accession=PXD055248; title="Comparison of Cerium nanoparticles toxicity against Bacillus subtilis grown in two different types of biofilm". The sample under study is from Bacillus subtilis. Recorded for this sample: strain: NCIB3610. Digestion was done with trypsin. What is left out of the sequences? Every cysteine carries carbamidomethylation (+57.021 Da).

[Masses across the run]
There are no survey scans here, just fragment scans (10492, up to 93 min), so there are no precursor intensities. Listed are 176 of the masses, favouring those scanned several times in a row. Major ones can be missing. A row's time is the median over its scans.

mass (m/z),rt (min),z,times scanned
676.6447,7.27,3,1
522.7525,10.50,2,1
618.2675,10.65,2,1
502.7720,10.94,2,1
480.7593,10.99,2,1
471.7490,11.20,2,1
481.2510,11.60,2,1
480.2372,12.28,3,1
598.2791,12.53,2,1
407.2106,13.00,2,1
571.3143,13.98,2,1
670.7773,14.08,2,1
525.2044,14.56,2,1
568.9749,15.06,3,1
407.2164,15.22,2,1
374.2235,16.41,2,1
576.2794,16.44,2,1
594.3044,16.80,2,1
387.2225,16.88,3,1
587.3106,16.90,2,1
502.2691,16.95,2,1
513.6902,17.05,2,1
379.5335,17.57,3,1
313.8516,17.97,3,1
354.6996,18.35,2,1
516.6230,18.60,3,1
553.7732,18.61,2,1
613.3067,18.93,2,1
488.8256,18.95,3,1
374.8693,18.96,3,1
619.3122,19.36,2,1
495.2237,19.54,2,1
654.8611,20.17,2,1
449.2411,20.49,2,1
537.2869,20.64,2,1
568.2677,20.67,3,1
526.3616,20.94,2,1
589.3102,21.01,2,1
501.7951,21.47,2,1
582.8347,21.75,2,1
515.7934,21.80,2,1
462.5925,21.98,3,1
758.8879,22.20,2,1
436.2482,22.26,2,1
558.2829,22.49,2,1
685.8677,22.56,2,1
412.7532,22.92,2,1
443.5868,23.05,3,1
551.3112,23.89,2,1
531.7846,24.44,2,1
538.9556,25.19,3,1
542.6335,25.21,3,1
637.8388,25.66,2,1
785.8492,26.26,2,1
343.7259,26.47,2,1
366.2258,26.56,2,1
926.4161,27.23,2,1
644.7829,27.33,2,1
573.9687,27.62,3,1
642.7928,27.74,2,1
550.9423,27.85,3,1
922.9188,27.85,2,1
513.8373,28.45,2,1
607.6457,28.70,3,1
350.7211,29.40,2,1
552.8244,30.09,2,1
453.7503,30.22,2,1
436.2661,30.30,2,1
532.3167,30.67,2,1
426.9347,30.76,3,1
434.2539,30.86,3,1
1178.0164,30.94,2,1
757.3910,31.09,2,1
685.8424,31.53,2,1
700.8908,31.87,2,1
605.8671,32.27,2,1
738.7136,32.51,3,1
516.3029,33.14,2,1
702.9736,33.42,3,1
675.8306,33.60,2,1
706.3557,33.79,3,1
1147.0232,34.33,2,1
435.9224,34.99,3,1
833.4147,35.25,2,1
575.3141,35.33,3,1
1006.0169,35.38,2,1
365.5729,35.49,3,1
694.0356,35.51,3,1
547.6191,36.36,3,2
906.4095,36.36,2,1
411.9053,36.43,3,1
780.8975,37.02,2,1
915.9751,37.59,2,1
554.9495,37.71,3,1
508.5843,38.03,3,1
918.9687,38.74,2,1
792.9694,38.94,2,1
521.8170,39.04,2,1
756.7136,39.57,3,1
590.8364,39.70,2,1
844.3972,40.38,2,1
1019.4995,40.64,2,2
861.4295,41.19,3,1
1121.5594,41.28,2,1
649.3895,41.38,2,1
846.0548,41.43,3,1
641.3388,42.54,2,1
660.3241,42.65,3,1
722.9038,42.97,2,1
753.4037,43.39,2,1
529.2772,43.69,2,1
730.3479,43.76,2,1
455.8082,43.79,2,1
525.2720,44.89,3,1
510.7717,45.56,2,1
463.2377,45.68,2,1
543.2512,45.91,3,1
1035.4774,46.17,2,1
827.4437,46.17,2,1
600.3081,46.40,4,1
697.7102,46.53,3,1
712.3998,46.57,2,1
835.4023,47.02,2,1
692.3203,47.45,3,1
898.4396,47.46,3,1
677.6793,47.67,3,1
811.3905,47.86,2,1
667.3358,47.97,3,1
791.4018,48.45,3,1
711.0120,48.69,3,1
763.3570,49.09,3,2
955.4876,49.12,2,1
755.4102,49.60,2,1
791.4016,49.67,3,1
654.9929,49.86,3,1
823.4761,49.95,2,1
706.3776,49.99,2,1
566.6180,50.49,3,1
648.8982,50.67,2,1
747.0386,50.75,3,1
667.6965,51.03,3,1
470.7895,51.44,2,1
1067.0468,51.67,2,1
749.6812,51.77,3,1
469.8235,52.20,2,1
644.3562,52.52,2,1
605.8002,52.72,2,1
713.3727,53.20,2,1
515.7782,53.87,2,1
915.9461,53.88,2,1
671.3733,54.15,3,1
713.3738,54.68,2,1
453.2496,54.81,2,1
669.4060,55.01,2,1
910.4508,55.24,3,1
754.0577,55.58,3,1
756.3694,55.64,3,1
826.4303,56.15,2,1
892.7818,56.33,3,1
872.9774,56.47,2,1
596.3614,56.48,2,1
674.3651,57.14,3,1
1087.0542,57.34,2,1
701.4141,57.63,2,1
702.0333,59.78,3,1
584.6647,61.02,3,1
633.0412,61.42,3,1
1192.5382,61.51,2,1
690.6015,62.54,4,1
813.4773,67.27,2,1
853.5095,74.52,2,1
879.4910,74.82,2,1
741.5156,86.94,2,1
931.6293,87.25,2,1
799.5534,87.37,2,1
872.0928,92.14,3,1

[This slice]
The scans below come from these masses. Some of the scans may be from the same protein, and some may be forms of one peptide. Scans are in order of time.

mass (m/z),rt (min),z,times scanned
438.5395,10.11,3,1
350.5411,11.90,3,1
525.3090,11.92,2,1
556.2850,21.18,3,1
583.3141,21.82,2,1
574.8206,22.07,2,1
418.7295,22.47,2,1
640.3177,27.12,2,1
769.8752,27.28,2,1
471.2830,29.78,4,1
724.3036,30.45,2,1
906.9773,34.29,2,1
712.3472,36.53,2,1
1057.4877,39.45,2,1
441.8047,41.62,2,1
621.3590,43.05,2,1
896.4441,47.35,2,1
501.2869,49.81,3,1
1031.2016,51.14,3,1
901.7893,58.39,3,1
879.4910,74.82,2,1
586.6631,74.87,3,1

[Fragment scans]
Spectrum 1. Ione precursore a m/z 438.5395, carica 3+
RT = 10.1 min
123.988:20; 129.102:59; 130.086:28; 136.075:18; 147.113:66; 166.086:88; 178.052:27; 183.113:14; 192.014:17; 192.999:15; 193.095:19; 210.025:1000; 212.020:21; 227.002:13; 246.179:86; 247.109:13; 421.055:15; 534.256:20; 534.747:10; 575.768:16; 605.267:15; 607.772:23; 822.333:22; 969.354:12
Sequence: VM[+15.9949]GYNKEDDVK, 0.99
Protein: Minor extracellular protease Vpr (vpr, P29141)
Matched peaks:
129.102 → y1-H2O
130.086 → y1-NH3
136.075 → imm Y
147.113 → y1
183.113 → b2-CH4SO
246.179 → y2
247.109 → b2
534.256 → y9 2+
575.768 → y10-CH4SO 2+
605.267 → y5
607.772 → y10 2+

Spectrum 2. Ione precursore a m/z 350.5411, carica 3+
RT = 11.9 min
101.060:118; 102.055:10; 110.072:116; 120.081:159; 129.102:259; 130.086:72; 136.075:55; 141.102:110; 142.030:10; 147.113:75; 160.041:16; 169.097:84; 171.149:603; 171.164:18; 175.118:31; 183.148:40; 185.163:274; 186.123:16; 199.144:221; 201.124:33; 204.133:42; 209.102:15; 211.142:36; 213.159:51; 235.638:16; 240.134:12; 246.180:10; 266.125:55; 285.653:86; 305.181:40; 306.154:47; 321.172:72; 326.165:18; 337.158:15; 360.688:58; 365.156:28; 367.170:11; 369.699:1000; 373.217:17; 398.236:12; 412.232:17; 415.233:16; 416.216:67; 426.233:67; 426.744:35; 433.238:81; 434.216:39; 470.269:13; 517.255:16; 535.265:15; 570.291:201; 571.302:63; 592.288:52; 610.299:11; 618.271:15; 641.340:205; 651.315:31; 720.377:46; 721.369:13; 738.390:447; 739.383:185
Sequence: VVIPAHQTGK, 0.99
Protein: Minor extracellular protease Vpr (vpr, P29141)
Matched peaks:
110.072 → imm H
129.102 → y1-H2O
130.086 → y1-NH3
141.102 → internal PA-CO
147.113 → y1
169.097 → internal PA
171.149 → a2
183.148 → internal IP-CO
185.163 → internal VI-CO
186.123 → y2-H2O
199.144 → b2
204.133 → y2
209.102 → internal AH
211.142 → internal IP
213.159 → internal VI
266.125 → internal HQ
285.653 → y5 2+
305.181 → y3
306.154 → internal PAH
321.172 → y6 2+
360.688 → y7-H2O 2+
367.170 → internal HQT
369.699 → y7 2+
373.217 → b7 2+
415.233 → y4-H2O
416.216 → y4-NH3
426.233 → y8 2+
433.238 → y4
434.216 → internal PAHQ
535.265 → internal PAHQT
570.291 → y5
641.340 → y6
720.377 → y7-H2O
721.369 → y7-NH3
738.390 → y7

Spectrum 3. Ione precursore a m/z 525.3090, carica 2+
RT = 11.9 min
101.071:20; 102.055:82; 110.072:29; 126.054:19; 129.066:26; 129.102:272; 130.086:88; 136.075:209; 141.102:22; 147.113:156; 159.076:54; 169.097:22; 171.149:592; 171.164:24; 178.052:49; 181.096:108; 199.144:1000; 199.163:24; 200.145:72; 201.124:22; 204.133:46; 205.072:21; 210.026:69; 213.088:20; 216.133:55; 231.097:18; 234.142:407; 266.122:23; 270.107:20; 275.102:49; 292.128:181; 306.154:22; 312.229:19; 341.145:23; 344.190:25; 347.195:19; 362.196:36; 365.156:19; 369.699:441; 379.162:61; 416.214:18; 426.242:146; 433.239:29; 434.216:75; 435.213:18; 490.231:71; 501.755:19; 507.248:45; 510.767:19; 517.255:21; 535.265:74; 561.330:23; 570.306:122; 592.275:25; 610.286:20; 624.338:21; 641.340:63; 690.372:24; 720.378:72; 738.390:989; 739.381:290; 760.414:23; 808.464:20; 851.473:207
Same neutral mass as scan 2, at another charge and at about the same time. Shared peaks include that scan's b2, y1, y2, y4, y6, y7, y7 2+ and y8 2+.
Sequence: VVIPAHQTGK, 0.99
Protein: Minor extracellular protease Vpr (vpr, P29141)
Matched peaks:
101.071 → imm Q
110.072 → imm H
129.102 → y1-H2O
130.086 → y1-NH3
141.102 → internal PA-CO
147.113 → y1
159.076 → internal TG
169.097 → internal PA
171.149 → a2
199.144 → b2
200.145 → b2 isotope
204.133 → y2
306.154 → internal PAH
312.229 → b3
369.699 → y7 2+
416.214 → y4-NH3
426.242 → y8 2+
433.239 → y4
434.216 → internal PAHQ
535.265 → internal PAHQT
570.306 → y5
641.340 → y6
720.378 → y7-H2O
738.390 → y7
851.473 → y8

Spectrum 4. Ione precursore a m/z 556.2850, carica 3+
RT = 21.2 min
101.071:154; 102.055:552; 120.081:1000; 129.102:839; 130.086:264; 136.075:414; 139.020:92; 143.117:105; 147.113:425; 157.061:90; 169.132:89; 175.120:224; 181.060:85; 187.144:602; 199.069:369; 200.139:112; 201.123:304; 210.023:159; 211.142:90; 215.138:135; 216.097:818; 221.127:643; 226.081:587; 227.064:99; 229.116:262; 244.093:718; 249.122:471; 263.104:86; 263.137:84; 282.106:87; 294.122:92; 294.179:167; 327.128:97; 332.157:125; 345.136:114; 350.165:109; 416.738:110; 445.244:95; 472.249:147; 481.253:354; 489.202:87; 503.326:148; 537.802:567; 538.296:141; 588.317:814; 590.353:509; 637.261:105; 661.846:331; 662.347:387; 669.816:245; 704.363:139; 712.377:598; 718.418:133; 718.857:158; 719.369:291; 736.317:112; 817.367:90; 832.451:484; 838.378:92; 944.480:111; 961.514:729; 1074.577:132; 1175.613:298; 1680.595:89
Sequence: NETFTIENQSSIRK, 0.99
Protein: Minor extracellular protease Vpr (vpr, P29141)
Matched peaks:
101.071 → imm Q
102.055 → imm E
120.081 → imm F
129.102 → y1-H2O
130.086 → y1-NH3
147.113 → y1
187.144 → internal TI-CO
200.139 → y3-NH3 2+
201.123 → internal SI
215.138 → internal TI
216.097 → a2
221.127 → internal TF-CO
226.081 → b2-H2O
227.064 → b2-NH3
244.093 → b2
249.122 → internal TF
327.128 → b3-H2O
345.136 → b3
416.738 → y7 2+
472.249 → y8-H2O 2+
481.253 → y8 2+
503.326 → y4
537.802 → y9 2+
588.317 → y10 2+
590.353 → y5
661.846 → y11 2+
662.347 → y11 2+ isotope
712.377 → y12 2+
718.418 → y6
817.367 → b7-H2O
832.451 → y7
944.480 → y8-NH3
961.514 → y8
1074.577 → y9
1175.613 → y10

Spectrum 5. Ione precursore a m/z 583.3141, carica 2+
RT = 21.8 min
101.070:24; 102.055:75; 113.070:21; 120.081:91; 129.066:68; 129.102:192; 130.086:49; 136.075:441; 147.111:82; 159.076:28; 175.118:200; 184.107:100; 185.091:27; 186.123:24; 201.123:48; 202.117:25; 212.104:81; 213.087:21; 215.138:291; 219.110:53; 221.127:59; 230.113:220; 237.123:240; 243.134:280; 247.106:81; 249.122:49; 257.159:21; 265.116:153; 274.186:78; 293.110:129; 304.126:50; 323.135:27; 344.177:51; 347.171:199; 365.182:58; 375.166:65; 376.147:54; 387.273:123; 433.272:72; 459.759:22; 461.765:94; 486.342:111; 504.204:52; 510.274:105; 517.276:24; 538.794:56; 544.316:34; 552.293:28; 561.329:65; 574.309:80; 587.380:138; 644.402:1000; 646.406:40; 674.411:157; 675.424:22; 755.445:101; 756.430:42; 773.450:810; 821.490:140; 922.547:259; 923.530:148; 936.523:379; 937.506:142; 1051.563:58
Sequence: AGTYEGTVIVR, 0.99
Protein: Minor extracellular protease Vpr (vpr, P29141)
Matched peaks:
101.070 → a2
102.055 → imm E
129.066 → b2
136.075 → imm Y
159.076 → internal GT
175.118 → y1
201.123 → internal TV
202.117 → a3
212.104 → b3-H2O
230.113 → b3
237.123 → internal TY-CO
247.106 → internal TY-H2O
257.159 → y2-NH3
265.116 → internal TY
274.186 → y2
293.110 → internal YE
375.166 → b4-H2O
387.273 → y3
459.759 → y8-H2O 2+
486.342 → y4
504.204 → b5-H2O
510.274 → y9-H2O 2+
538.794 → y10-H2O 2+
574.309 → precursor-H2O 2+
587.380 → y5
644.402 → y6
755.445 → y7-H2O
756.430 → y7-NH3
773.450 → y7
936.523 → y8

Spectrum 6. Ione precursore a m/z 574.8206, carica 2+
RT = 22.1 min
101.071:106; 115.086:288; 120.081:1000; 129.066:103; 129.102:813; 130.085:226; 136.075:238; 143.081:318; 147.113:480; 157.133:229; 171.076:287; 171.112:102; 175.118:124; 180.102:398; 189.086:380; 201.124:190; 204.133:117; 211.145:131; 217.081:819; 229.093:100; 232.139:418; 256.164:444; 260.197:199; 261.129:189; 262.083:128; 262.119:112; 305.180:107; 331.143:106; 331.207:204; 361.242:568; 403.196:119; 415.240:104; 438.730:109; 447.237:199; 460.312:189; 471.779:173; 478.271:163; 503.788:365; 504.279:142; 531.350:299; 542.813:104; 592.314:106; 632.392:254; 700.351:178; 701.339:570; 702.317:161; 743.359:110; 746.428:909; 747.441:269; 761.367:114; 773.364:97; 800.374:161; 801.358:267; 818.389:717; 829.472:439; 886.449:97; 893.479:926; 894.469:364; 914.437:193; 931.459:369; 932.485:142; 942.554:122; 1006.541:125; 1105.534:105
Sequence: AAIM[+15.9949]NTAVTLK, 0.99
Protein: Minor extracellular protease Vpr (vpr, P29141)
Matched peaks:
115.086 → a2
129.102 → y1-H2O
130.085 → y1-NH3
143.081 → b2
147.113 → y1
256.164 → b3
260.197 → y2
361.242 → y3
403.196 → b4
415.240 → y8-CH4SO 2+
438.730 → y8-NH3 2+
447.237 → y8 2+
460.312 → y4
471.779 → y9-CH4SO 2+
503.788 → y9 2+
531.350 → y5
632.392 → y6
746.428 → y7
829.472 → y8-CH4SO
893.479 → y8
942.554 → y9-CH4SO
1006.541 → y9

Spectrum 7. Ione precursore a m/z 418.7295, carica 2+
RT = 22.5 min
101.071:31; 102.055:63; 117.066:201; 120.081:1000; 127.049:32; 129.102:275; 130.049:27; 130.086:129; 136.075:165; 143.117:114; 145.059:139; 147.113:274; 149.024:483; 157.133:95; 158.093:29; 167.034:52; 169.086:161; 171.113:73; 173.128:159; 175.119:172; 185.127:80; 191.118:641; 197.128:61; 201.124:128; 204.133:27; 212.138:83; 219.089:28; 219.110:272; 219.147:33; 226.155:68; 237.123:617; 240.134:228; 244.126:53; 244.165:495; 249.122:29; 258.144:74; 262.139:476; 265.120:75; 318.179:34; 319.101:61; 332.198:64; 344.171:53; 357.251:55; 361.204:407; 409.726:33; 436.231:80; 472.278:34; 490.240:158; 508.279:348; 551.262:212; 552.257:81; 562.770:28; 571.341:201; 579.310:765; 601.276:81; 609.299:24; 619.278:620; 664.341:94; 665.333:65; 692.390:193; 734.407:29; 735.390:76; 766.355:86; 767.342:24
Sequence: GSIAFVDK, 0.99
Protein: Minor extracellular protease Vpr (vpr, P29141)
Matched peaks:
117.066 → a2
120.081 → imm F
127.049 → b2-H2O
129.102 → y1-H2O
130.086 → y1-NH3
145.059 → b2
147.113 → y1
240.134 → b3-H2O
244.126 → y2-H2O
258.144 → b3
262.139 → y2
318.179 → internal AFV
332.198 → internal IAF
361.204 → y3
409.726 → precursor-H2O 2+
508.279 → y4
579.310 → y5
692.390 → y6

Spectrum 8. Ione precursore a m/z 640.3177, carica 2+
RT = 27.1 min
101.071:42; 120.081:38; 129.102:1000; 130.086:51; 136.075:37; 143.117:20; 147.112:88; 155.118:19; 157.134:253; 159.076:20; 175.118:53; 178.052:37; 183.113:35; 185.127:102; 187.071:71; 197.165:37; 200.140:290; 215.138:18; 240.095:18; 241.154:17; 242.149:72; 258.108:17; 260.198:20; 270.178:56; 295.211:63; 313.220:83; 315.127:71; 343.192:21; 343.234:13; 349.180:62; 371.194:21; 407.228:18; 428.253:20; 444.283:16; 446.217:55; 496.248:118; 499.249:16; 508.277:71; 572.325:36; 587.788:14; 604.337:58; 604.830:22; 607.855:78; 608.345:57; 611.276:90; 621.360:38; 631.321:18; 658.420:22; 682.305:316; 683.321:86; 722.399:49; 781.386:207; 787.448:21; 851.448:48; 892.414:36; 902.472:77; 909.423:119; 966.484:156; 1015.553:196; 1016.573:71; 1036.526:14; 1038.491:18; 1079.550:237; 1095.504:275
Sequence: ALGEQVADFSSR, 0.99
Protein: Minor extracellular protease Vpr (vpr, P29141)
Matched peaks:
101.071 → imm Q
120.081 → imm F
157.134 → a2
175.118 → y1
185.127 → b2
242.149 → b3
315.127 → internal GEQ
349.180 → y3
371.194 → b4
446.217 → y8-H2O 2+
496.248 → y4
499.249 → b5
611.276 → y5
631.321 → precursor-H2O 2+
682.305 → y6
781.386 → y7
892.414 → y8-NH3
1038.491 → y9
1095.504 → y10
Further peaks fit a co-eluting peptide: AKLDETLTM[+15.9949]LK [z=2] - y1 147.112, b2 200.140, y2 260.198, b3 313.220, y3 407.228, y4 508.277, y5 621.360, y7 851.448, y8 966.484

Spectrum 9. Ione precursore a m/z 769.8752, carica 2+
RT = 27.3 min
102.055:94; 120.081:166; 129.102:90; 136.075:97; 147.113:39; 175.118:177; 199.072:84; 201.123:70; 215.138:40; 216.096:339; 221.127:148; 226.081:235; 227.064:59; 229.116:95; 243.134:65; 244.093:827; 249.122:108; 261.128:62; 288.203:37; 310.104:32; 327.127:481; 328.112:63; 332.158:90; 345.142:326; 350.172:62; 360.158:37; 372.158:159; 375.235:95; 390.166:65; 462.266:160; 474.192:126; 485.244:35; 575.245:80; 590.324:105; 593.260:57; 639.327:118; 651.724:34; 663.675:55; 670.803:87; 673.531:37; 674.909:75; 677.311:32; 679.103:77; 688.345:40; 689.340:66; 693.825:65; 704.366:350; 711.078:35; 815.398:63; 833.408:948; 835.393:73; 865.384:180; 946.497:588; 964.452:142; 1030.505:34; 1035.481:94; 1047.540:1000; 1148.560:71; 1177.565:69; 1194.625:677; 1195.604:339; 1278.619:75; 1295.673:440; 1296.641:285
Relative to scan 4, the neutral mass is about 128.10 Da lighter. Shared peaks include scan 4's b2 and b3. Moved by the same mass: scan 4's y4 to 375.235 (y3 here), y5 to 462.266 (y4 here), y6 to 590.324 (y5 here), y7 to 704.366 (y6 here), y8 to 833.408 (y7 here).
Sequence: NETFTIENQSSIR, 0.99
Protein: Minor extracellular protease Vpr (vpr, P29141)
Matched peaks:
102.055 → imm E
120.081 → imm F
175.118 → y1
201.123 → internal SI
215.138 → internal TI
216.096 → a2
221.127 → internal TF-CO
226.081 → b2-H2O
227.064 → b2-NH3
243.134 → internal IE
244.093 → b2
249.122 → internal TF
288.203 → y2
327.127 → b3-H2O
328.112 → b3-NH3
345.142 → b3
350.172 → internal TFT
375.235 → y3
462.266 → y4
474.192 → b4-H2O
575.245 → b5-H2O
590.324 → y5
593.260 → b5
639.327 → y11-H2O 2+
704.366 → y6
815.398 → y7-H2O
833.408 → y7
835.393 → b7
946.497 → y8
1030.505 → y9-NH3
1047.540 → y9
1177.565 → y10-NH3
1194.625 → y10
1278.619 → y11-NH3
1295.673 → y11

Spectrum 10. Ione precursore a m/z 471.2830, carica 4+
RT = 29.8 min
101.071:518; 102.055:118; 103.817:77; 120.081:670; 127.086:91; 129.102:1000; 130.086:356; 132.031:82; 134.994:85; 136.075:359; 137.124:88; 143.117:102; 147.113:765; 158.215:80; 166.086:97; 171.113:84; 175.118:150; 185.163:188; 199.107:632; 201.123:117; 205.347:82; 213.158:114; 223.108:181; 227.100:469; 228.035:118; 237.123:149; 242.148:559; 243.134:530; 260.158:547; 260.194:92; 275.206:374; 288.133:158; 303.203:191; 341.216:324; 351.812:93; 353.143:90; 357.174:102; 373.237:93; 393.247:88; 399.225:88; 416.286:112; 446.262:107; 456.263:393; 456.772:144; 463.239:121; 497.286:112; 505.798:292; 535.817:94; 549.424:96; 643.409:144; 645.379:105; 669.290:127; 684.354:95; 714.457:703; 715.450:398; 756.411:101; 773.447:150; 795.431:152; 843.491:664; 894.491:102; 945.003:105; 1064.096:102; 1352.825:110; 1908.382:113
Sequence: no reliable match

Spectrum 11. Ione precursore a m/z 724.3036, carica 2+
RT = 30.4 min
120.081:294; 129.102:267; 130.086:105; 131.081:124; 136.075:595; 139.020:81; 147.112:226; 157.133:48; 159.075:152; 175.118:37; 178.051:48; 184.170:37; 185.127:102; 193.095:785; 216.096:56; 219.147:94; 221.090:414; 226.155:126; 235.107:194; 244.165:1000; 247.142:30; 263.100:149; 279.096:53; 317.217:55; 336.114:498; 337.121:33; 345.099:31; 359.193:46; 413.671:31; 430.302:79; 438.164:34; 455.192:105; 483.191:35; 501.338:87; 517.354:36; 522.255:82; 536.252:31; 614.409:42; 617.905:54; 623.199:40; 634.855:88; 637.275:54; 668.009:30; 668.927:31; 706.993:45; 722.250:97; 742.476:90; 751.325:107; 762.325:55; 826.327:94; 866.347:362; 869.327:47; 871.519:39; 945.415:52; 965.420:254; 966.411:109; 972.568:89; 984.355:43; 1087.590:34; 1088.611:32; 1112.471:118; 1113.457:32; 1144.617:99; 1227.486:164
Sequence: GYDFVDNDYDPK, 0.99
Protein: Minor extracellular protease Vpr (vpr, P29141)
Matched peaks:
120.081 → imm F
129.102 → y1-H2O
130.086 → y1-NH3
136.075 → imm Y
147.112 → y1
193.095 → a2
219.147 → internal FV-CO
221.090 → b2
226.155 → y2-H2O
235.107 → internal DF-CO
244.165 → y2
247.142 → internal FV
263.100 → internal DF
279.096 → internal YD
336.114 → b3
359.193 → y3
455.192 → a4
483.191 → b4
522.255 → y4
637.275 → y5
751.325 → y6
866.347 → y7
965.420 → y8
1112.471 → y9

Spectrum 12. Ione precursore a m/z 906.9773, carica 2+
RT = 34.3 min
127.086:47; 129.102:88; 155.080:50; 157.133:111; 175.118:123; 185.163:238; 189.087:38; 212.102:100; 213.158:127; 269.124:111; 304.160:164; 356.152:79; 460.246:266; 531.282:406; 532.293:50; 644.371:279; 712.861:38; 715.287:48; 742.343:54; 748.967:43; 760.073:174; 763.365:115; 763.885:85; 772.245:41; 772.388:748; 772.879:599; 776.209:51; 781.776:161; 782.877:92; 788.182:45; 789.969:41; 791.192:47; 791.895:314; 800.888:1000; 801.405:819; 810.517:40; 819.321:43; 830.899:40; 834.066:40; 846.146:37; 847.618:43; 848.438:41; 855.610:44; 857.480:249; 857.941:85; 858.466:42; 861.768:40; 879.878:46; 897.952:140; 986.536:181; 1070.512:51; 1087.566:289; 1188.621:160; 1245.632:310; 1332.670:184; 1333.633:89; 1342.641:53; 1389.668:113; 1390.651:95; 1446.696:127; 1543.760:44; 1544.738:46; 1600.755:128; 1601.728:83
Sequence: VLGPGGSGTTENVIAGVER, 0.99
Protein: Minor extracellular protease Vpr (vpr, P29141)
Matched peaks:
127.086 → internal GP-CO
155.080 → internal GP
175.118 → y1
185.163 → a2
212.102 → internal GPG
213.158 → b2
269.124 → internal GPGG
304.160 → y2
356.152 → internal PGGSG
460.246 → y4
531.282 → y5
644.371 → y6
763.885 → y16-NH3 2+
772.388 → y16 2+
791.895 → y17-H2O 2+
800.888 → y17 2+
848.438 → y18-H2O 2+
857.480 → y8
986.536 → y9
1070.512 → b12
1087.566 → y10
1188.621 → y11
1245.632 → y12
1332.670 → y13
1446.696 → y15
1543.760 → y16

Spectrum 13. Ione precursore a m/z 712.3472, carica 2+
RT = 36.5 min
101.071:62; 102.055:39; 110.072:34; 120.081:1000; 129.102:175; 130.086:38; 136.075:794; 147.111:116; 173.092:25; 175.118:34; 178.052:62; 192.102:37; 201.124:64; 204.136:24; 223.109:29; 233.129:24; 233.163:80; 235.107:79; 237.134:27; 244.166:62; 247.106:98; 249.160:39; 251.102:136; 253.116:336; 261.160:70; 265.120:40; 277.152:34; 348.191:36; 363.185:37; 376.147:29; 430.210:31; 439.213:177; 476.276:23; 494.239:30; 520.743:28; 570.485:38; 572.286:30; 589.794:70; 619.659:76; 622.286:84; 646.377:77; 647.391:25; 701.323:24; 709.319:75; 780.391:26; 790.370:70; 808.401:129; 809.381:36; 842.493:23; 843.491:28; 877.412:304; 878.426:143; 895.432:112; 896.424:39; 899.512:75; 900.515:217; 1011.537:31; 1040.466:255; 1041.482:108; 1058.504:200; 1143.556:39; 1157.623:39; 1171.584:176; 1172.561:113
Sequence: VHEQQSVSYLFS, 0.98
Protein: Ribose-phosphate pyrophosphokinase (prs, P14193)
Matched peaks:
101.071 → imm Q
102.055 → imm E
110.072 → imm H
120.081 → imm F
136.075 → imm Y
223.109 → internal SY-CO
235.107 → y2-H2O
237.134 → b2
251.102 → internal SY
253.116 → y2
261.160 → internal LF
348.191 → y3-H2O
439.213 → b8-H2O 2+
494.239 → b4
520.743 → b9-H2O 2+
622.286 → b5
709.319 → b6
790.370 → b7-H2O
808.401 → b7
877.412 → b8-H2O
895.432 → b8
1040.466 → b9-H2O
1041.482 → b9-NH3
1058.504 → b9
1171.584 → b10

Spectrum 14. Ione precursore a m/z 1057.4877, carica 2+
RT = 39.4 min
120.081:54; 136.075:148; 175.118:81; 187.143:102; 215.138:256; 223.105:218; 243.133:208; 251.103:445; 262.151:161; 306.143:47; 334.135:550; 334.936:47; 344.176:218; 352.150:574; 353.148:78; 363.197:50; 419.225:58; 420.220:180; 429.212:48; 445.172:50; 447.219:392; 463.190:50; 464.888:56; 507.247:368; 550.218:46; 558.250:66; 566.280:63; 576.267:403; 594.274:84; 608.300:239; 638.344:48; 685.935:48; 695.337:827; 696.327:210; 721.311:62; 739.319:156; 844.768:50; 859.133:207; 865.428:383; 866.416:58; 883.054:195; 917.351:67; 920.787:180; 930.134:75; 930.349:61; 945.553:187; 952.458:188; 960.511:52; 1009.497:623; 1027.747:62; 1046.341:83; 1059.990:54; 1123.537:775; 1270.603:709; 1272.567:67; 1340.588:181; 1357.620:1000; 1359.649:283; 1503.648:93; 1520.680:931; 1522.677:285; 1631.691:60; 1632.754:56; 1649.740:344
Sequence: SYTLEYSFNGSGISTSGTSR, 0.99
Protein: Minor extracellular protease Vpr (vpr, P29141)
Matched peaks:
120.081 → imm F
136.075 → imm Y
175.118 → y1
187.143 → internal TL-CO
215.138 → internal TL
223.105 → a2
243.133 → internal LE
251.103 → b2
262.151 → y2
334.135 → b3-H2O
352.150 → b3
363.197 → y3
420.220 → y4
447.219 → b4-H2O
507.247 → y5
566.280 → a5
576.267 → b5-H2O
594.274 → b5
608.300 → y6
695.337 → y7
739.319 → b6-H2O
865.428 → y9
952.458 → y10
1009.497 → y11
1123.537 → y12
1270.603 → y13
1340.588 → y14-NH3
1357.620 → y14
1503.648 → y15-NH3
1520.680 → y15
1649.740 → y16

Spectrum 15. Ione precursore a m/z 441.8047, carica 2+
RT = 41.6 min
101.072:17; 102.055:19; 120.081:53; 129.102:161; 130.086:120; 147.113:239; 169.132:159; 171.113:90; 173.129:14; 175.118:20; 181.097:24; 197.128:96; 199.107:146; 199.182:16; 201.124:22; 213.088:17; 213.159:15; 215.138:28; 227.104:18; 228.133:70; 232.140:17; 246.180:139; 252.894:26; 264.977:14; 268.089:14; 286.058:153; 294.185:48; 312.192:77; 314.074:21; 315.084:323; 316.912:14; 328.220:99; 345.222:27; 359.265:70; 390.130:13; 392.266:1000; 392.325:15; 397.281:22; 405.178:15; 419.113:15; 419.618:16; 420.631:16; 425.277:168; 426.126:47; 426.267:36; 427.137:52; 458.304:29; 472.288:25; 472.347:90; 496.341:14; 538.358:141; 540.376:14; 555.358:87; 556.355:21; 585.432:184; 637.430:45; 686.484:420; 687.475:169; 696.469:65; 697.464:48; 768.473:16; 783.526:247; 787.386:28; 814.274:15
Sequence: VPTLLIVK, 0.99
Protein: Minor extracellular protease Vpr (vpr, P29141)
Matched peaks:
129.102 → y1-H2O
130.086 → y1-NH3
147.113 → y1
169.132 → a2
171.113 → internal PT-CO
181.097 → internal PT-H2O
197.128 → b2
199.107 → internal PT
213.159 → internal IV
215.138 → internal TL
246.180 → y2
312.192 → internal PTL
328.220 → internal TLL
359.265 → y3
392.266 → y7 2+
425.277 → internal PTLL
472.347 → y4
538.358 → internal PTLLI
585.432 → y5
637.430 → b6
686.484 → y6
783.526 → y7

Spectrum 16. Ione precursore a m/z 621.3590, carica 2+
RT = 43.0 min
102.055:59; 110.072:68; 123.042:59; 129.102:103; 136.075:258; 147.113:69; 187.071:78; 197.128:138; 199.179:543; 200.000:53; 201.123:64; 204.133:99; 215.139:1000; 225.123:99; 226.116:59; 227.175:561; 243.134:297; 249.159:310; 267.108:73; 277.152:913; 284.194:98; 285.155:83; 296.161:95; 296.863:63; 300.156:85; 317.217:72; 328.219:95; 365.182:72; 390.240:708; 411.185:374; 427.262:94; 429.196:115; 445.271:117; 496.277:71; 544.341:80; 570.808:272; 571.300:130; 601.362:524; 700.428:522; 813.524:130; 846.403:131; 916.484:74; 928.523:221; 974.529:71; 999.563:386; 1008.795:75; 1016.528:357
Sequence: EIADIVGVQLGK, 0.99
Protein: Ribose-phosphate pyrophosphokinase (prs, P14193)
Matched peaks:
102.055 → a1
129.102 → y1-H2O
147.113 → y1
204.133 → y2
215.139 → a2
225.123 → b2-H2O
243.134 → b2
285.155 → internal GVQ
296.161 → b3-H2O
300.156 → internal IAD
317.217 → y3
411.185 → b4-H2O
427.262 → y4-H2O
429.196 → b4
445.271 → y4
544.341 → y5
601.362 → y6
700.428 → y7
813.524 → y8
928.523 → y9
999.563 → y10

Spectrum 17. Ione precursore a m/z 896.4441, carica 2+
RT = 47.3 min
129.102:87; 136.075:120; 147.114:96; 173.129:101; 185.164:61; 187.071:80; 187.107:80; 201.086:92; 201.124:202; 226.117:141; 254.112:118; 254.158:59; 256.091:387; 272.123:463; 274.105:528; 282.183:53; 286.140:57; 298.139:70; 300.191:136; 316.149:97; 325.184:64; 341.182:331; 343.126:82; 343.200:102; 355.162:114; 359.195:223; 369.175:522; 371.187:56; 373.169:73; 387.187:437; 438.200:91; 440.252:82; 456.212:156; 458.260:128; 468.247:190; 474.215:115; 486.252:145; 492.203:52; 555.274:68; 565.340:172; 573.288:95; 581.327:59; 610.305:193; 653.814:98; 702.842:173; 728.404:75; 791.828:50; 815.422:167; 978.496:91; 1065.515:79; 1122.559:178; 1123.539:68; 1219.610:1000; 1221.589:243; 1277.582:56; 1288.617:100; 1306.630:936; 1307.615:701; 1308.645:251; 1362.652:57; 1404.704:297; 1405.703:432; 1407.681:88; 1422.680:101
Sequence: ADSLVSPGSYSYGTFLK, 0.99
Protein: Minor extracellular protease Vpr (vpr, P29141)
Matched peaks:
129.102 → y1-H2O
136.075 → imm Y
147.114 → y1
173.129 → internal SL-CO
187.071 → b2
187.107 → internal VS
201.124 → internal SL
256.091 → b3-H2O
274.105 → b3
282.183 → internal SLV-H2O
298.139 → internal DSL-H2O
300.191 → internal SLV
316.149 → internal DSL
341.182 → internal VSPG
359.195 → a4
369.175 → b4-H2O
387.187 → b4
458.260 → a5
468.247 → b5-H2O
486.252 → b5
555.274 → b6-H2O
565.340 → y5
573.288 → b6
610.305 → y11 2+
653.814 → y12 2+
728.404 → y6
815.422 → y7
978.496 → y8
1065.515 → y9
1122.559 → y10
1219.610 → y11
1288.617 → y12-H2O
1306.630 → y12
1405.703 → y13

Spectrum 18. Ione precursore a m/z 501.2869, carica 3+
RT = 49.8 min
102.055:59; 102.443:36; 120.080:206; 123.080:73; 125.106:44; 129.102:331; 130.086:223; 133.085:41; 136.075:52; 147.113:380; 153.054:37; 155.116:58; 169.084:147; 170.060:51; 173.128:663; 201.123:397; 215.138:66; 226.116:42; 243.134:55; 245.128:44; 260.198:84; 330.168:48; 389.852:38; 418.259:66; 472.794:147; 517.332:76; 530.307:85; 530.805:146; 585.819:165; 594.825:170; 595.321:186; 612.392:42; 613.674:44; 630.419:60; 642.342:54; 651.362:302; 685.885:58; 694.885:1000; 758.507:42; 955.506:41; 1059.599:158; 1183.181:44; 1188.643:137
Sequence: LSLEDGEKLVSALK, 0.99
Protein: Minor extracellular protease Vpr (vpr, P29141)
Matched peaks:
102.055 → imm E
129.102 → y1-H2O
130.086 → y1-NH3
147.113 → y1
173.128 → a2
201.123 → b2
215.138 → internal LE-CO
243.134 → internal LE
260.198 → y2
330.168 → internal SLE
418.259 → y4
472.794 → y9 2+
517.332 → y5
530.307 → y10 2+
585.819 → y11-H2O 2+
594.825 → y11 2+
630.419 → y6
651.362 → y12 2+
685.885 → y13-H2O 2+
694.885 → y13 2+
758.507 → y7
1059.599 → y10
1188.643 → y11

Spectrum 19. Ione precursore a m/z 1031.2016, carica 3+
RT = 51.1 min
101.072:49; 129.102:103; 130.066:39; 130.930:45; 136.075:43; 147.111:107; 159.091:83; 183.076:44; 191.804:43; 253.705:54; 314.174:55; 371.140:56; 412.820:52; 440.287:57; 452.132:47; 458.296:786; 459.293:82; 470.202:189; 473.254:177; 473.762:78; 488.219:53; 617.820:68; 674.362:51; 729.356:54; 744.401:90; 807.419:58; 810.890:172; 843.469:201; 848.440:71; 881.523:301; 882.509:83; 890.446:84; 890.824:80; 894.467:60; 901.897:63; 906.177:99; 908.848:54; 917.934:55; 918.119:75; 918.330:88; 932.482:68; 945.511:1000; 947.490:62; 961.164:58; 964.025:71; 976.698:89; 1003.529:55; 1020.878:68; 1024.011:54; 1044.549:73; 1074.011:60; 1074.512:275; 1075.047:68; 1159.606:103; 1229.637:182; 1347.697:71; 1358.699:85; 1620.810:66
Sequence: KAGAIGM[+15.9949]VVYNNLSGEIEANVPGM[+15.9949]SVPTIK, 0.90
Protein: Minor extracellular protease Vpr (vpr, P29141)
Matched peaks:
129.102 → y1-H2O
136.075 → imm Y
147.111 → y1
440.287 → y4-H2O
458.296 → y4
473.254 → y9 2+
617.820 → b12 2+
674.362 → b13 2+
744.401 → b8
810.890 → b16 2+
843.469 → b9
848.440 → y8
945.511 → y9
1044.549 → y10
1229.637 → y12
1347.697 → b13
1358.699 → y13
1620.810 → b16

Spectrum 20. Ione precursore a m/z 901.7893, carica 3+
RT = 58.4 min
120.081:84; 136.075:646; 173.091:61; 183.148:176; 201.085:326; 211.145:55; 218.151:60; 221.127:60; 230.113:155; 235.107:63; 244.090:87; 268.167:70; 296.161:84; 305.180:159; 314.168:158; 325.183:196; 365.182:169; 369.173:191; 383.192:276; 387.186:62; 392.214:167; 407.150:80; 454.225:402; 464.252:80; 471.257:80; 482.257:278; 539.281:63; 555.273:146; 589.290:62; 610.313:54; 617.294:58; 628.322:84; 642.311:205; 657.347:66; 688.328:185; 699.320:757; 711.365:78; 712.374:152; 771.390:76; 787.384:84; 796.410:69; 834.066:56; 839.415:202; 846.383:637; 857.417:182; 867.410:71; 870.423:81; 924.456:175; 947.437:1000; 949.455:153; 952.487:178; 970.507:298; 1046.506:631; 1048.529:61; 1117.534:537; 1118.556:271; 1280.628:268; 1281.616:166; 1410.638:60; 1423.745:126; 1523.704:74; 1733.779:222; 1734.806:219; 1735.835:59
Sequence: EAISVGATQLPLNEYAVTFGSYSSAK, 0.99
Protein: Minor extracellular protease Vpr (vpr, P29141)
Matched peaks:
120.081 → imm F
136.075 → imm Y
173.091 → a2
201.085 → b2
218.151 → y2
230.113 → internal TQ
235.107 → internal YA
244.090 → internal NE
296.161 → b3-H2O
305.180 → y3
314.168 → b3
325.183 → internal PLN
383.192 → b4-H2O
392.214 → y4
407.150 → internal NEY
454.225 → internal PLNE
482.257 → b5-H2O
539.281 → b6-H2O
555.273 → y5
610.313 → b7-H2O
628.322 → b7
642.311 → y6
688.328 → internal PLNEYA
699.320 → y7
711.365 → b8-H2O
839.415 → b9-H2O
846.383 → y8
857.417 → b9
867.410 → y16 2+
947.437 → y9
952.487 → b10-H2O
970.507 → b10
1046.506 → y10
1117.534 → y11
1280.628 → y12
1423.745 → b14
1523.704 → y14

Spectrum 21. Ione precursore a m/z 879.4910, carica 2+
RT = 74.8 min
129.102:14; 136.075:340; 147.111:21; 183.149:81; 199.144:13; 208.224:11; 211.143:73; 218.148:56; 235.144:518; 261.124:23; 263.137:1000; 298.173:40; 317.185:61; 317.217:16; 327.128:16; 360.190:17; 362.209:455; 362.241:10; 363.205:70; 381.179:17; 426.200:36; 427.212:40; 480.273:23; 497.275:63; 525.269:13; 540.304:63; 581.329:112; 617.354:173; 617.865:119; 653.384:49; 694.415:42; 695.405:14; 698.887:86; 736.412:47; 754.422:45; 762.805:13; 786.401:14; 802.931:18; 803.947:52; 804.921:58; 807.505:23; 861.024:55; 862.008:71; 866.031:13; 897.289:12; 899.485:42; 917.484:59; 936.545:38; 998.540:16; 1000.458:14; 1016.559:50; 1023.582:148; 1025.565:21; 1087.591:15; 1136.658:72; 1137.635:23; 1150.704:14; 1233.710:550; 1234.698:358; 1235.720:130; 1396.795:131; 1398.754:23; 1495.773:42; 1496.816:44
Sequence: YVVYPLSELITYVAK, 0.99
Protein: Membrane protein insertase MisCA (misCA, Q01625)
Matched peaks:
129.102 → y1-H2O
136.075 → imm Y
147.111 → y1
183.149 → internal PL-CO
199.144 → internal VV
211.143 → internal PL
218.148 → y2
235.144 → a2
261.124 → internal YP
263.137 → b2
317.217 → y3
360.190 → internal VYP
362.209 → b3
480.273 → y4
497.275 → a4
525.269 → b4
540.304 → internal PLSEL
581.329 → y5
617.354 → y11 2+
653.384 → internal PLSELI
694.415 → y6
698.887 → y12 2+
807.505 → y7
936.545 → y8
1023.582 → y9
1136.658 → y10
1233.710 → y11
1396.795 → y12

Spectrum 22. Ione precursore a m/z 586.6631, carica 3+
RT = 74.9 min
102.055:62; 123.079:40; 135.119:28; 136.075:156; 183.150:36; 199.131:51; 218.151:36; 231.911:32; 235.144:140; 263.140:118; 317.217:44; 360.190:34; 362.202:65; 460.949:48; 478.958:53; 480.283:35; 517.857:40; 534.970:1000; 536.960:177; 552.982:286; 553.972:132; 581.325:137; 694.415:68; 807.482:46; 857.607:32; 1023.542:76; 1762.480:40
Same neutral mass as scan 21, in a different charge state and at about the same time. Shared peaks include scan 21's b2, b3, y2, y3, y4, y5 and y6.
Sequence: YVVYPLSELITYVAK, 0.99
Protein: Membrane protein insertase MisCA (misCA, Q01625)
Matched peaks:
102.055 → imm E
136.075 → imm Y
218.151 → y2
235.144 → a2
263.140 → b2
317.217 → y3
360.190 → internal VYP
362.202 → b3
480.283 → y4
581.325 → y5
694.415 → y6
807.482 → y7

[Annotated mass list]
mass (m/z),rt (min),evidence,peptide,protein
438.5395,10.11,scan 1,VM[+15.9949]GYNKEDDVK,vpr
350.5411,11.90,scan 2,VVIPAHQTGK,vpr
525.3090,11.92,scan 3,VVIPAHQTGK,vpr
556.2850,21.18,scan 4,NETFTIENQSSIRK,vpr
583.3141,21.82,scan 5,AGTYEGTVIVR,vpr
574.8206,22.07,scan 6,AAIM[+15.9949]NTAVTLK,vpr
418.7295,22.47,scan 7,GSIAFVDK,vpr
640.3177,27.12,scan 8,ALGEQVADFSSR,vpr
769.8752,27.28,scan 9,NETFTIENQSSIR,vpr
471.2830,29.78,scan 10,unknown,-
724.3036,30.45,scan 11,GYDFVDNDYDPK,vpr
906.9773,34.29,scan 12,VLGPGGSGTTENVIAGVER,vpr
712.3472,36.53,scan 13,VHEQQSVSYLFS,prs
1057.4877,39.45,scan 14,SYTLEYSFNGSGISTSGTSR,vpr
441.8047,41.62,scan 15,VPTLLIVK,vpr
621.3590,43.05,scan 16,EIADIVGVQLGK,prs
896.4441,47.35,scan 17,ADSLVSPGSYSYGTFLK,vpr
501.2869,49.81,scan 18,LSLEDGEKLVSALK,vpr
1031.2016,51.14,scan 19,KAGAIGM[+15.9949]VVYNNLSGEIEANVPGM[+15.9949]SVPTIK,vpr
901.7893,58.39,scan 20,EAISVGATQLPLNEYAVTFGSYSSAK,vpr
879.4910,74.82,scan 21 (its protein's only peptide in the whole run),YVVYPLSELITYVAK,misCA (rests on one peptide)
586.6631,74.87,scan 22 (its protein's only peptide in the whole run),YVVYPLSELITYVAK,misCA (rests on one peptide)

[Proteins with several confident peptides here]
- Scans 1, 2, 3, 4, 5, 6, 7, 8, 9, 11, 12, 14, 15, 17, 18, 19 and 20: 16 peptides of Minor extracellular protease Vpr (vpr, P29141). These scans cover residues 208-219, 261-279, 339-375, 410-417, 423-466, 481-492, 561-571, 596-612, 620-663, 677-687 and 696-703 of its 806 residues.
- Scans 13 and 16: 2 peptides of Ribose-phosphate pyrophosphokinase (prs, P14193). These scans cover residues 24-35 and 306-317 of its 317 residues.